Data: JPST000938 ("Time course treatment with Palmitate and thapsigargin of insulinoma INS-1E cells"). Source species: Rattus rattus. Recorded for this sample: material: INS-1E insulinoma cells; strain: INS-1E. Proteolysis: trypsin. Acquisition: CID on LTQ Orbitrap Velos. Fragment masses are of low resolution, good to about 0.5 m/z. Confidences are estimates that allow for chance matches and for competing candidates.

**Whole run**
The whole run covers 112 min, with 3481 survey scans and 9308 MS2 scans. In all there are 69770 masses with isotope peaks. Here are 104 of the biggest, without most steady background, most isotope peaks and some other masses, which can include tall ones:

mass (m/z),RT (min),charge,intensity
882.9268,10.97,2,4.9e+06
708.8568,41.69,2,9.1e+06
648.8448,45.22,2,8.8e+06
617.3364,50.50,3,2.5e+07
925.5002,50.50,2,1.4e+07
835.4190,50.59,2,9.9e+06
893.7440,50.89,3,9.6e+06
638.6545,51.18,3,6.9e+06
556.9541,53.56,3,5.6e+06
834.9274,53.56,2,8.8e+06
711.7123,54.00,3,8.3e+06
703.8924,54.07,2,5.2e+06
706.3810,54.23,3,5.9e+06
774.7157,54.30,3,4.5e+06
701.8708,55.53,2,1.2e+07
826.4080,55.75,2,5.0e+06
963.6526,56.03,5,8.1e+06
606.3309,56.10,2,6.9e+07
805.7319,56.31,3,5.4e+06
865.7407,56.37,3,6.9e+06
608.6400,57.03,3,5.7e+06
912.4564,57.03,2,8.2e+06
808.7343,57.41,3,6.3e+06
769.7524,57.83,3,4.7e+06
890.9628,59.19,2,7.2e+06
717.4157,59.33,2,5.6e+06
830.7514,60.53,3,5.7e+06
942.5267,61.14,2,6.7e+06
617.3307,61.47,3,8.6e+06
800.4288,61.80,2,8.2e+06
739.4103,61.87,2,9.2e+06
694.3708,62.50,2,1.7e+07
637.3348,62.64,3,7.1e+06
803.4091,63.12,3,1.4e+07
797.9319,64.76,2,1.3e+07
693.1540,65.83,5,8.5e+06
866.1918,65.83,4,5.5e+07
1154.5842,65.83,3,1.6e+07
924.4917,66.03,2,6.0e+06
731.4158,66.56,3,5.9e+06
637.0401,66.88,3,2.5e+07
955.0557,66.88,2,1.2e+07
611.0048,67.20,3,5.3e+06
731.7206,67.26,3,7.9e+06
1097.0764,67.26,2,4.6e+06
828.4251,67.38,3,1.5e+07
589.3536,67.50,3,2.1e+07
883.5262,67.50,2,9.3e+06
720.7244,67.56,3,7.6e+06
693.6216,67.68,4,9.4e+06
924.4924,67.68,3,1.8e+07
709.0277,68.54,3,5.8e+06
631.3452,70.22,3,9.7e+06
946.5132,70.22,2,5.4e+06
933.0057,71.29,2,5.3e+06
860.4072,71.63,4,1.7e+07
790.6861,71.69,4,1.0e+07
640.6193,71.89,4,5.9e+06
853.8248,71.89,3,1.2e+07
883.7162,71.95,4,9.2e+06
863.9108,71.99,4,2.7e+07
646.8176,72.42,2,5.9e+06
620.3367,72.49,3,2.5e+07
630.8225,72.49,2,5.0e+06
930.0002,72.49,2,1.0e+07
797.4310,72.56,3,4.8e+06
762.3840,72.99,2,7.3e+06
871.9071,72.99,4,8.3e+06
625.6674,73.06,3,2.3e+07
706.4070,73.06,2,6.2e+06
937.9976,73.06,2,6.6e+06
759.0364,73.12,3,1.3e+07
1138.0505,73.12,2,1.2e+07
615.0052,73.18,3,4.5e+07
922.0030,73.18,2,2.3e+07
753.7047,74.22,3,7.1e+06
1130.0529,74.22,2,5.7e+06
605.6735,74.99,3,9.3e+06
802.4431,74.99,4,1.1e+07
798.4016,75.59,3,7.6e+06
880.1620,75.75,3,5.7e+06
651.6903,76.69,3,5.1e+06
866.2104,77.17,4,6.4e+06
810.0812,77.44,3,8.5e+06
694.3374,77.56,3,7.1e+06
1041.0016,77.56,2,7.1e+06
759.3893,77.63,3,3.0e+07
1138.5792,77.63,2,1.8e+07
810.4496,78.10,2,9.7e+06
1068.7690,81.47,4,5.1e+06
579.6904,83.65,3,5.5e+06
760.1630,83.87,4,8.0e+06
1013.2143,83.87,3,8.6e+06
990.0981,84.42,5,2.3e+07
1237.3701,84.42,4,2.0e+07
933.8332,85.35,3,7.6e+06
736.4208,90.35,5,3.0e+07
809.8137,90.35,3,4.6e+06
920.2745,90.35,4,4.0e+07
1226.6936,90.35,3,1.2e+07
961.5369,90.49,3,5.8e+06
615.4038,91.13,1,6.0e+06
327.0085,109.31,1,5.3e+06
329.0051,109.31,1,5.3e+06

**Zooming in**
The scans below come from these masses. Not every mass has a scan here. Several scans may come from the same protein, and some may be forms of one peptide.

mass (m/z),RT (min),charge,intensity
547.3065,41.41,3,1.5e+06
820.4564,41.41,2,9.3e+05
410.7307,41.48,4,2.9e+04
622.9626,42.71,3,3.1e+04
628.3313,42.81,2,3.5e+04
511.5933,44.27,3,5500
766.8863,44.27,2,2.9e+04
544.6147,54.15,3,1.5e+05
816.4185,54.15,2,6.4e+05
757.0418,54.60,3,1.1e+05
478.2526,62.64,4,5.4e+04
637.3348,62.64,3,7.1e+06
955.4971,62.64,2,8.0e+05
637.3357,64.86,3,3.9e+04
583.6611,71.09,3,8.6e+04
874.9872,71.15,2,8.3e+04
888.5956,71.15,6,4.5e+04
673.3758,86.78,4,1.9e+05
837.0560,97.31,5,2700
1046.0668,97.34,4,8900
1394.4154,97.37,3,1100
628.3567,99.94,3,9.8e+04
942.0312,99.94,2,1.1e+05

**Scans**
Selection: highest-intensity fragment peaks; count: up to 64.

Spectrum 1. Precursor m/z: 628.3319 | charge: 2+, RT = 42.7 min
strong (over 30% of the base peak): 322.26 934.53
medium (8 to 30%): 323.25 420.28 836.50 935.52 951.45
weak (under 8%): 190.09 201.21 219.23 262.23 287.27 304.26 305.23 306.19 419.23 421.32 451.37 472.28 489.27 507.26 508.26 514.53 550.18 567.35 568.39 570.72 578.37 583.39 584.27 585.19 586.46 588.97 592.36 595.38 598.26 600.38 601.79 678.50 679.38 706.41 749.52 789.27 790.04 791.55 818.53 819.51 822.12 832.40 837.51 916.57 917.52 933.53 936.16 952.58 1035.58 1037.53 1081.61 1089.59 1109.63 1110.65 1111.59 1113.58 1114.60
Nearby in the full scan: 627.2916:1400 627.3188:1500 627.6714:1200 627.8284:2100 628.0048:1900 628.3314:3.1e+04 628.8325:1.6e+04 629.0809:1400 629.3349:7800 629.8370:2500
Peptide matches: {"(itraq8)-DSAQLDFR": "high"}
Protein: RNA binding motif protein 6 (Rbm6, A0A8I6A326, Rattus norvegicus)
Assigned peaks: y2-NH3 at 305.23 | y2 at 322.26 | y3-H2O at 419.23 | b1 at 420.28 | b1 isotope at 421.32 | b2 at 507.26 | b2 isotope at 508.26 | b3 at 578.37 | b4 at 706.41 | y6 at 749.52 | a5 at 791.55 | b5 at 819.51 | y7 at 836.50 | y7 isotope at 837.51 | b6-H2O at 916.57 | b6 at 934.53 | b6 isotope at 935.52

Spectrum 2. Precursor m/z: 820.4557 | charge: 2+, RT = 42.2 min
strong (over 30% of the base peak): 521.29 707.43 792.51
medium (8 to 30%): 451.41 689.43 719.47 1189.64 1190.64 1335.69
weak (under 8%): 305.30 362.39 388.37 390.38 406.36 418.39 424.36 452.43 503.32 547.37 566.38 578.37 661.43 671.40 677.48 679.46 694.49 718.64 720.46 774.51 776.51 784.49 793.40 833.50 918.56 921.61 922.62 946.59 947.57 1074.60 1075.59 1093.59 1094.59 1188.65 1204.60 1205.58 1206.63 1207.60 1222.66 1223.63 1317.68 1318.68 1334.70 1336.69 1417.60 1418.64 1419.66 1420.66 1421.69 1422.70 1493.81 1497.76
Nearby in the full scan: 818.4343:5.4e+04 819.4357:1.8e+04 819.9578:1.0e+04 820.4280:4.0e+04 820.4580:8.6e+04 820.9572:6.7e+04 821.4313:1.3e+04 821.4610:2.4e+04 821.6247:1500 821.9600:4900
Peptide matches: {"(itraq8)-LEGDNIQDK(itraq8)": "high"}
Protein: Staphylococcal nuclease domain-containing protein 1 (Snd1, Q66X93, Rattus norvegicus)
Assigned peaks: a1 at 390.38 | b1 at 418.39 | y1 at 451.41 | y1 isotope at 452.43 | b2 at 547.37 | y2 at 566.38 | y3 at 694.49 | b4 at 719.47 | b4 isotope at 720.46 | b5 at 833.50 | y5 at 921.61 | y5 isotope at 922.62 | b6 at 946.59 | b6 isotope at 947.57 | b7 at 1074.60 | y7 at 1093.59 | y7 isotope at 1094.59 | b8 at 1189.64 | b8 isotope at 1190.64 | y8 at 1222.66 | y8 isotope at 1223.63

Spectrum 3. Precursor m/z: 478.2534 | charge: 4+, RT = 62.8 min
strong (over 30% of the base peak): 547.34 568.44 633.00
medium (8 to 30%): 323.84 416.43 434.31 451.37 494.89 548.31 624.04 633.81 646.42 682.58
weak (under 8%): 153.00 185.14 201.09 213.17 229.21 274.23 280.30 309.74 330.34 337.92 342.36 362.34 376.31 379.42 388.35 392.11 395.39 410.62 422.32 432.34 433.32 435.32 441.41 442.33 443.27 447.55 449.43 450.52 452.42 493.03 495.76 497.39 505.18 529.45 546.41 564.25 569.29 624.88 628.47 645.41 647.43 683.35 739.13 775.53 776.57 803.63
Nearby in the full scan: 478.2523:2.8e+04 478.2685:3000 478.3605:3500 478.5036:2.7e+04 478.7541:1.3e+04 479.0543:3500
Peptide matches: {"(itraq8)-ELVEFAQDDDRLR": "high"}
Protein: Clathrin interactor 1 (Clint1, A0A0G2JW94, Rattus norvegicus)
Assigned peaks: b3++ at 323.84 | y6++ at 395.39 | y10-H2O+++ at 416.43 | y10+++ at 422.32 | b1 at 434.31 | b1 isotope at 435.32 | y12+++ at 493.03 | y8++ at 494.89 | b2 at 547.34 | b2 isotope at 548.31 | y9++ at 568.44 | y10-H2O++ at 624.04 | y10++ at 633.00 | b3 at 646.42 | b3 isotope at 647.43 | y11++ at 682.58 | y12++ at 739.13 | b4 at 775.53 | b4 isotope at 776.57

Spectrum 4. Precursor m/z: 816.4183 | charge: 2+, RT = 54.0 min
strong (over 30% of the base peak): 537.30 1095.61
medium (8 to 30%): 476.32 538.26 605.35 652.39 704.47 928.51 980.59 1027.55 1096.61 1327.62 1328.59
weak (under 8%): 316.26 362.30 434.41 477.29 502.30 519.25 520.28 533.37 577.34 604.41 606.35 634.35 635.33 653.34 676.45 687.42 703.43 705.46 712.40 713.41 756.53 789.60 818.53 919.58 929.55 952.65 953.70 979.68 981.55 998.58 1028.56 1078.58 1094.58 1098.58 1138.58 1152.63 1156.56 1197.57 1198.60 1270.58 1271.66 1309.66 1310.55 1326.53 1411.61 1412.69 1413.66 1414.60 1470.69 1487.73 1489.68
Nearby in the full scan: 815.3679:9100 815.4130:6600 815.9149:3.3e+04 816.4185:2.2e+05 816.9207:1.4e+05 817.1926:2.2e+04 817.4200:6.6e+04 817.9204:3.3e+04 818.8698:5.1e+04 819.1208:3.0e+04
Peptide matches: {"(itraq8)-GNEVLYN(deam)GFTGR": "high"}
Protein: DNA-directed RNA polymerase subunit beta (Polr2b, A6JCV0, Rattus norvegicus)
Assigned peaks: b1 at 362.30 | b2 at 476.32 | b2 isotope at 477.29 | y5-H2O at 519.25 | y5-NH3 at 520.28 | y5 at 537.30 | y5 isotope at 538.26 | a3 at 577.34 | b3 at 605.35 | b3 isotope at 606.35 | y6-H2O at 634.35 | y6-NH3 at 635.33 | y6 at 652.39 | y6 isotope at 653.34 | a4 at 676.45 | b4-NH3 at 687.42 | b4 at 704.47 | b4 isotope at 705.46 | a5 at 789.60 | y8 at 928.51 | y8 isotope at 929.55 | a6 at 952.65 | b6 at 980.59 | b6 isotope at 981.55 | y9 at 1027.55 | y9 isotope at 1028.56 | b7-NH3 at 1078.58 | b7 at 1095.61 | b7 isotope at 1096.61 | y10-H2O at 1138.58 | b8 at 1152.63 | y10 at 1156.56 | y11 at 1270.58

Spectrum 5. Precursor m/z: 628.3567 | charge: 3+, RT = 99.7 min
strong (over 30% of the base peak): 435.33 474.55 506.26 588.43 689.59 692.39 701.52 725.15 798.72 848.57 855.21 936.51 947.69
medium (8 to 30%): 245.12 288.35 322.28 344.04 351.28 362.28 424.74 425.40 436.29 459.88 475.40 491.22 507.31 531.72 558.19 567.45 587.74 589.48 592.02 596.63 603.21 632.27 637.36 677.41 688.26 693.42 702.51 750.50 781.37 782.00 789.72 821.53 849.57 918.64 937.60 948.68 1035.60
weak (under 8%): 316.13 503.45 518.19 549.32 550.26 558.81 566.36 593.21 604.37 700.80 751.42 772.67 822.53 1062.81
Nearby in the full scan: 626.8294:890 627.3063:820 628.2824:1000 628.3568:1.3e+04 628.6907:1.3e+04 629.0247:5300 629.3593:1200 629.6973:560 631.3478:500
Peptide matches: {"(itraq8)-GLLLFVDEADAFLR": "high"}
Protein: ATPase family AAA domain-containing protein 3A (Atad3a, Q3KRE0, Rattus norvegicus)
Assigned peaks: y2 at 288.35 | b1 at 362.28 | y3 at 435.33 | y3 isotope at 436.29 | y8-H2O++ at 459.88 | b6++ at 474.55 | y4 at 506.26 | y4 isotope at 507.31 | y9++ at 518.19 | b7++ at 531.72 | b3 at 588.43 | b3 isotope at 589.48 | y10++ at 592.02 | b8++ at 596.63 | b10++ at 689.59 | y6 at 692.39 | y6 isotope at 693.42 | b4 at 701.52 | b4 isotope at 702.51 | b11++ at 725.15 | b12-H2O++ at 789.72 | b12++ at 798.72 | y7 at 821.53 | y7 isotope at 822.53 | b5 at 848.57 | b5 isotope at 849.57 | b13++ at 855.21 | y8 at 936.51 | y8 isotope at 937.60 | b6 at 947.69 | b6 isotope at 948.68 | y9 at 1035.60 | b7 at 1062.81

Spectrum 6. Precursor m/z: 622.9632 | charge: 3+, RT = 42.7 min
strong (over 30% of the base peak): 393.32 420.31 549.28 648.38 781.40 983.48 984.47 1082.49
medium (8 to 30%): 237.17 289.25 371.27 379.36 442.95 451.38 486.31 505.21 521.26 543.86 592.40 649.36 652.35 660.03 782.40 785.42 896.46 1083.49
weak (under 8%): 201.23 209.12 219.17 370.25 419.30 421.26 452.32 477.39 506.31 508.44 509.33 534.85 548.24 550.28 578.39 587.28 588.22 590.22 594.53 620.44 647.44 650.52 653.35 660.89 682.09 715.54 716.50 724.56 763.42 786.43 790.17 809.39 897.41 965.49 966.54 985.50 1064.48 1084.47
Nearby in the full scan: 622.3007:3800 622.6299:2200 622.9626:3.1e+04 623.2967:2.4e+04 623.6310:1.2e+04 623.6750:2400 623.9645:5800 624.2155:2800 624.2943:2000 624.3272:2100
Peptide matches: {"(itraq8)-DEVHVSDEFSENR": "high"}
Protein: Reticulon-4 (Rtn4, Q9JK11, Rattus norvegicus)
Assigned peaks: y2 at 289.25 | b4++ at 393.32 | b1 at 420.31 | b1 isotope at 421.26 | b5++ at 442.95 | b6++ at 486.31 | y4 at 505.21 | y4 isotope at 506.31 | a2 at 521.26 | b7-H2O++ at 534.85 | b7++ at 543.86 | b2 at 549.28 | b2 isotope at 550.28 | a3 at 620.44 | b3 at 648.38 | b3 isotope at 649.36 | y5 at 652.35 | y5 isotope at 653.35 | y11++ at 660.03 | b9++ at 682.09 | y12++ at 724.56 | y6-H2O at 763.42 | y6 at 781.40 | y6 isotope at 782.40 | b4 at 785.42 | b4 isotope at 786.43 | y7 at 896.46 | y7 isotope at 897.41 | y8 at 983.48 | y8 isotope at 984.47 | y9-H2O at 1064.48 | y9 at 1082.49 | y9 isotope at 1083.49

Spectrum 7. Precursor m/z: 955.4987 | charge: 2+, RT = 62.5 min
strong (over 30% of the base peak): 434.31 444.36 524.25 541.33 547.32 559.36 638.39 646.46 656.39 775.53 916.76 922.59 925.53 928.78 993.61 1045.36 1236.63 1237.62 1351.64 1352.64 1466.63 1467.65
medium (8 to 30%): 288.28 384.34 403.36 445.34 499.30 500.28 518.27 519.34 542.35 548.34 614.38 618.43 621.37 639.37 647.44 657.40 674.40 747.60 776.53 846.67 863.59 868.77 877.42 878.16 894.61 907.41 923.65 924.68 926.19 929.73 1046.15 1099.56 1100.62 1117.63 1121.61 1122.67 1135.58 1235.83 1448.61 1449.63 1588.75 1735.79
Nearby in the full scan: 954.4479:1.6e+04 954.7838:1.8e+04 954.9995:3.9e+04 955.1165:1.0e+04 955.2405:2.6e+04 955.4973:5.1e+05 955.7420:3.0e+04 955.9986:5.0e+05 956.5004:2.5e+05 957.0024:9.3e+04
Same neutral mass as scan 3, in a different charge state and at about the same time. The peaks in common include scan 3's b1, b2, b3 and b4.
Peptide matches: {"(itraq8)-ELVEFAQDDDRLR": "high"}
Protein: Clathrin interactor 1 (Clint1, A0A0G2JW94, Rattus norvegicus)
Assigned peaks: y2 at 288.28 | b1 at 434.31 | y3 at 444.36 | y3 isotope at 445.34 | a2 at 519.34 | y4-H2O at 541.33 | b2 at 547.32 | b2 isotope at 548.34 | y4 at 559.36 | a3 at 618.43 | b3 at 646.46 | b3 isotope at 647.44 | y5-H2O at 656.39 | y5 at 674.40 | b4 at 775.53 | b4 isotope at 776.53 | a5 at 894.61 | b5 at 922.59 | b5 isotope at 923.65 | b6 at 993.61 | y9-H2O at 1117.63 | b7 at 1121.61 | b7 isotope at 1122.67 | y9 at 1135.58 | b8 at 1236.63 | b8 isotope at 1237.62 | b9 at 1351.64 | b9 isotope at 1352.64 | b10-NH3 at 1449.63 | b10 at 1466.63 | b10 isotope at 1467.65 | b12 at 1735.79

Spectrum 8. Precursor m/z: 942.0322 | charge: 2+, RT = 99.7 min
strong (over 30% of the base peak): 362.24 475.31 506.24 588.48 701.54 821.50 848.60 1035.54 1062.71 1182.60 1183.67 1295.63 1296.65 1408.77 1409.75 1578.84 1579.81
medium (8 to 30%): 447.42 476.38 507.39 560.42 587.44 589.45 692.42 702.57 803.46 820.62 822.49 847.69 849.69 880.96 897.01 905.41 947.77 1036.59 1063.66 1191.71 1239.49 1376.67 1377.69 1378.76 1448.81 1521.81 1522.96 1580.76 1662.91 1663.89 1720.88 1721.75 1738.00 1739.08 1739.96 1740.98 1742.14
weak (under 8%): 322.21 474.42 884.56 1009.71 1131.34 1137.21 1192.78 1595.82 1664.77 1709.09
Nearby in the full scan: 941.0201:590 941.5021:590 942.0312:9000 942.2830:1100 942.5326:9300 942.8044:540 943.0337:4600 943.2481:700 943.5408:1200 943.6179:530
The same neutral mass as scan 5, in a different charge state and at about the same time. Recurring here: scan 5's b4, b5, b6, b7, y4, y6, y7 and y9.
Peptide matches: {"(itraq8)-GLLLFVDEADAFLR": "high"}
Protein: ATPase family AAA domain-containing protein 3A (Atad3a, Q3KRE0, Rattus norvegicus)
Assigned peaks: b1 at 362.24 | a2 at 447.42 | b2 at 475.31 | b2 isotope at 476.38 | y4 at 506.24 | y4 isotope at 507.39 | a3 at 560.42 | b3 at 588.48 | b3 isotope at 589.45 | y6 at 692.42 | b4 at 701.54 | b4 isotope at 702.57 | y7-H2O at 803.46 | a5 at 820.62 | y7 at 821.50 | y7 isotope at 822.49 | b5 at 848.60 | b5 isotope at 849.69 | b6 at 947.77 | y9 at 1035.54 | y9 isotope at 1036.59 | b7 at 1062.71 | b7 isotope at 1063.66 | y10 at 1182.60 | y10 isotope at 1183.67 | b8 at 1191.71 | b8 isotope at 1192.78 | y11 at 1295.63 | y11 isotope at 1296.65 | b10 at 1377.69 | b10 isotope at 1378.76 | y12 at 1408.77 | y12 isotope at 1409.75 | b11 at 1448.81 | y13 at 1521.81 | b12 at 1595.82 | b13 at 1709.09

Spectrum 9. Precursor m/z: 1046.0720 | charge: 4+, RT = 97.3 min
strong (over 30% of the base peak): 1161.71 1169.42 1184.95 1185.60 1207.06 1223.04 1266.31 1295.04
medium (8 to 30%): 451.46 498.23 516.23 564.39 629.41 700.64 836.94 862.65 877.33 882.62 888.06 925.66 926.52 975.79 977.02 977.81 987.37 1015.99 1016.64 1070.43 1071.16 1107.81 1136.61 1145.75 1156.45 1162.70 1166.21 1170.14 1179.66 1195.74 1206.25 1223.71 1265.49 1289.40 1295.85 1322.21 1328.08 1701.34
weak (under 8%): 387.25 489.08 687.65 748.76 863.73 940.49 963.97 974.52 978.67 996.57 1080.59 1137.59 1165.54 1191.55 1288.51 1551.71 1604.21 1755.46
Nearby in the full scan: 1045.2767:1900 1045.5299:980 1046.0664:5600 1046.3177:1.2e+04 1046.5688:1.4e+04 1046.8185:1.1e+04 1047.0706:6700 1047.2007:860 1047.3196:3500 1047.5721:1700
Peptide matches: {"(ac)-ASVSELAC(cam)IYSALILHDDEVTVTEDK(itraq8)INALIK(itraq8)": "fairly high"}
Protein: Large ribosomal subunit protein P1 (Rplp1, P19944, Rattus norvegicus)
Assigned peaks: b4 at 387.25 | y1 at 451.46 | b5-H2O at 498.23 | b5 at 516.23 | y2 at 564.39 | b6 at 629.41 | b7 at 700.64 | y4 at 748.76 | y5 at 862.65 | y5 isotope at 863.73 | y10++ or b16-H2O++ at 877.33 | y18+++ at 888.06 | y19+++ at 925.66 | y6 at 975.79 | y21+++ at 987.37 | y22+++ at 1015.99 | y23+++ at 1070.43 | b10 at 1136.61 | b10 isotope at 1137.59 | y25+++ at 1161.71 | b21++ at 1165.54 | b29+++ at 1169.42 | y16++ or b22-H2O++ at 1206.25 | b30+++ at 1207.06 | y27+++ at 1223.04 | b11 at 1223.71 | y29+++ at 1295.04 | y30+++ at 1328.08 | b26++ at 1604.21

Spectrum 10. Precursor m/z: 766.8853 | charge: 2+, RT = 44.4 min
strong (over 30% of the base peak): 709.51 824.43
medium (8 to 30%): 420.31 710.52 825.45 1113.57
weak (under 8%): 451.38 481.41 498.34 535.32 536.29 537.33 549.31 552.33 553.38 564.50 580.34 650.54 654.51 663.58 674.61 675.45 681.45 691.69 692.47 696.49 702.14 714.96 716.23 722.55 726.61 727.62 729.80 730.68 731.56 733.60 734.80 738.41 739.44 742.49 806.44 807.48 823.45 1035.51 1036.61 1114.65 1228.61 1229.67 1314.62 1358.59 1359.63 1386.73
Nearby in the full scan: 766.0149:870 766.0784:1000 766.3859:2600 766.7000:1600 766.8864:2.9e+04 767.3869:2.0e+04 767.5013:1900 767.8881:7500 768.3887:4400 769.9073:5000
Peptide matches: {"(itraq8)-DC(cam)EDPNPLIR": "high"}
Protein: AP-1 complex subunit beta-1 (Ap1b1, P52303, Rattus norvegicus) (or a close relative)
Assigned peaks: b1 at 420.31 | y4 at 498.34 | y6-NH3 at 692.47 | y6 at 709.51 | y6 isotope at 710.52 | b4 at 824.43 | b4 isotope at 825.45 | b6 at 1035.51 | b6 isotope at 1036.61 | y9 at 1113.57 | b8-NH3 at 1228.61 | b8-NH3 isotope at 1229.67

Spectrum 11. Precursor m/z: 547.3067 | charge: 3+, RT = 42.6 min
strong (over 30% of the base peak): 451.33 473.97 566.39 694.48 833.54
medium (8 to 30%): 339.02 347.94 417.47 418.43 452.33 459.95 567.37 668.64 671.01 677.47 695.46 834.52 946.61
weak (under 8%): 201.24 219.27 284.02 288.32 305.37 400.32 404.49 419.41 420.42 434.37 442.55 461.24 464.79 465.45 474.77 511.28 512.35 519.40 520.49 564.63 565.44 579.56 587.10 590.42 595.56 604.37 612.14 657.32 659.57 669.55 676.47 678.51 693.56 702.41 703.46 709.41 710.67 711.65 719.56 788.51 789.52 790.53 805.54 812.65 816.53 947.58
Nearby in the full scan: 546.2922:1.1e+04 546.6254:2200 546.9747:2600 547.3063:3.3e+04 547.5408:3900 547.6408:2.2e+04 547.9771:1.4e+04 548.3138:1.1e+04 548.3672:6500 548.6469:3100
Same neutral mass as scan 2, in a different charge state and at about the same time. The peaks in common include scan 2's b1, b4, b5, b6, y1, y2 and y3.
Peptide matches: {"(itraq8)-LEGDNIQDK(itraq8)": "high"}
Protein: Staphylococcal nuclease domain-containing protein 1 (Snd1, Q66X93, Rattus norvegicus)
Assigned peaks: y3++ at 347.94 | y4++ at 404.49 | b5++ at 417.47 | b1 at 418.43 | b1 isotope at 419.41 | y1-NH3 at 434.37 | y1 at 451.33 | y1 isotope at 452.33 | b6++ at 473.97 | y2 at 566.39 | y2 isotope at 567.37 | b3 at 604.37 | y3-H2O at 676.47 | y3-NH3 at 677.47 | y3-NH3 isotope at 678.51 | y3 at 694.48 | y3 isotope at 695.46 | b4 at 719.56 | b5 at 833.54 | b5 isotope at 834.52 | b6 at 946.61 | b6 isotope at 947.58

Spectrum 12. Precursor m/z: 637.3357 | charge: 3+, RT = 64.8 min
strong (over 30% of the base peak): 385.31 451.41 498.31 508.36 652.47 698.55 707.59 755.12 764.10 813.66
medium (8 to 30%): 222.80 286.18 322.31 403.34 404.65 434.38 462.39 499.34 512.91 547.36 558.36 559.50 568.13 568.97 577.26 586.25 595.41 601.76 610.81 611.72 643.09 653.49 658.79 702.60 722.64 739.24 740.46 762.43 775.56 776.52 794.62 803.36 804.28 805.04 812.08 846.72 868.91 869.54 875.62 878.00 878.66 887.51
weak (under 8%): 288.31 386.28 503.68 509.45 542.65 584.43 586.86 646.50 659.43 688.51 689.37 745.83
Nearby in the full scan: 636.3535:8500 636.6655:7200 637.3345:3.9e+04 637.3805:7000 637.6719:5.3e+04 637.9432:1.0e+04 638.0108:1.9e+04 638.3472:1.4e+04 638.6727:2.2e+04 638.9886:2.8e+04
Same neutral mass as scan 3, at another charge, but 2 min later. The peaks in common include that scan's b1, b2, b3, b4 and y12++.
Peptide matches: {"(itraq8)-ELVEFAQDDDRLR": "fairly high"}
Protein: Clathrin interactor 1 (Clint1, A0A0G2JW94, Rattus norvegicus)
Assigned peaks: y3++ at 222.80 | y2 at 288.31 | b1 at 434.38 | b2 at 547.36 | b3 at 646.50 | y12++ at 739.24 | b4 at 775.56 | b4 isotope at 776.52 | b11++ at 812.08

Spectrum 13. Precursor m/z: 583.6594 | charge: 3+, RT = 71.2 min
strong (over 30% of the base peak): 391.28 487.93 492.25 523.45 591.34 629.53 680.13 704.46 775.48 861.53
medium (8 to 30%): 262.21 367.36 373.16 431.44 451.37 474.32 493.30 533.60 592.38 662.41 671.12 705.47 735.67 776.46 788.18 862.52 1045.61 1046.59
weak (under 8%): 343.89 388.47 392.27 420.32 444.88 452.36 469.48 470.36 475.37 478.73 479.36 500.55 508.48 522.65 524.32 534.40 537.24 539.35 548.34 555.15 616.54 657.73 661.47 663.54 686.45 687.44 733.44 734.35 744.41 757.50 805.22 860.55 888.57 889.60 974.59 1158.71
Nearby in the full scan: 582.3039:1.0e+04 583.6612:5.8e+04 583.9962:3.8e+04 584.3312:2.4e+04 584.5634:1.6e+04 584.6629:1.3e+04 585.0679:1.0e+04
Peptide matches: {"(itraq8)-DLEAQIAIVTESR": "high"}
Protein: CDP-diacylglycerol--glycerol-3-phosphate 3-phosphatidyltransferase (Pgs1, A6HL41, Rattus norvegicus)
Assigned peaks: y2 at 262.21 | b4++ at 367.36 | y3-H2O at 373.16 | y7++ at 388.47 | y3 at 391.28 | b1 at 420.32 | b5++ at 431.44 | y8++ at 444.88 | y4-H2O at 474.32 | b6++ at 487.93 | y4 at 492.25 | y4 isotope at 493.30 | b7++ at 523.45 | y5 at 591.34 | y5 isotope at 592.38 | b9++ at 629.53 | b3 at 662.41 | b3 isotope at 663.54 | b10-H2O++ at 671.12 | b10++ at 680.13 | y6-H2O at 686.45 | y6 at 704.46 | b4 at 733.44 | b4 isotope at 734.35 | b11-H2O++ at 735.67 | y7-H2O at 757.50 | y7 at 775.48 | y7 isotope at 776.46 | b12++ at 788.18 | b5 at 861.53 | b5 isotope at 862.52 | y8 at 888.57 | y8 isotope at 889.60 | b6 at 974.59 | b7 at 1045.61 | b7 isotope at 1046.59 | b8 at 1158.71

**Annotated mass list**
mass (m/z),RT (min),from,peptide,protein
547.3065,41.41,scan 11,(itraq8)-LEGDNIQDK(itraq8),Snd1
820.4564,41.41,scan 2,(itraq8)-LEGDNIQDK(itraq8),Snd1
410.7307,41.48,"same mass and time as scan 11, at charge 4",(itraq8)-LEGDNIQDK(itraq8),Snd1
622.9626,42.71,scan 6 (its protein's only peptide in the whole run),(itraq8)-DEVHVSDEFSENR,Rtn4 (rests on one peptide)
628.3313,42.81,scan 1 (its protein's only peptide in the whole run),(itraq8)-DSAQLDFR,Rbm6 (rests on one peptide)
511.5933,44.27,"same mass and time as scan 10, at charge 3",(itraq8)-DC(cam)EDPNPLIR,Ap1b1 (or a close relative)
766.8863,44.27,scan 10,(itraq8)-DC(cam)EDPNPLIR,Ap1b1 (or a close relative)
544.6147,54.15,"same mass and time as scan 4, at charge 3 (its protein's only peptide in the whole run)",(itraq8)-GNEVLYN(deam)GFTGR,Polr2b (rests on one peptide)
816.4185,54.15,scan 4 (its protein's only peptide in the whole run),(itraq8)-GNEVLYN(deam)GFTGR,Polr2b (rests on one peptide)
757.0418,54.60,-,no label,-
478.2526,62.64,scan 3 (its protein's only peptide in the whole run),(itraq8)-ELVEFAQDDDRLR,Clint1 (rests on one peptide)
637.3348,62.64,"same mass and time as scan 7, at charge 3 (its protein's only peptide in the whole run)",(itraq8)-ELVEFAQDDDRLR,Clint1 (rests on one peptide)
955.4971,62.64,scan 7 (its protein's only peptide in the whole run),(itraq8)-ELVEFAQDDDRLR,Clint1 (rests on one peptide)
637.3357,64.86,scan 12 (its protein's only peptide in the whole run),(itraq8)-ELVEFAQDDDRLR,Clint1 (rests on one peptide)
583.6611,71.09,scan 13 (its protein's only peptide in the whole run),(itraq8)-DLEAQIAIVTESR,Pgs1 (rests on one peptide)
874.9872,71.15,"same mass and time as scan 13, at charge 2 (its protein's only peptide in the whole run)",(itraq8)-DLEAQIAIVTESR,Pgs1 (rests on one peptide)
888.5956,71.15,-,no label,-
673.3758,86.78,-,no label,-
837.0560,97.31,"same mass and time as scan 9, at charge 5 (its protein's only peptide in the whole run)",(ac)-ASVSELAC(cam)IYSALILHDDEVTVTEDK(itraq8)INALIK(itraq8),Rplp1 (rests on one peptide)
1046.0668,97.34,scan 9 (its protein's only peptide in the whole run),(ac)-ASVSELAC(cam)IYSALILHDDEVTVTEDK(itraq8)INALIK(itraq8),Rplp1 (rests on one peptide)
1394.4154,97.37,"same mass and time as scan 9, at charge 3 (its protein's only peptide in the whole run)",(ac)-ASVSELAC(cam)IYSALILHDDEVTVTEDK(itraq8)INALIK(itraq8),Rplp1 (rests on one peptide)
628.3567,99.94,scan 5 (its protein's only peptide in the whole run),(itraq8)-GLLLFVDEADAFLR,Atad3a (rests on one peptide)
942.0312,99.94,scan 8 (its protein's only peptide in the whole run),(itraq8)-GLLLFVDEADAFLR,Atad3a (rests on one peptide)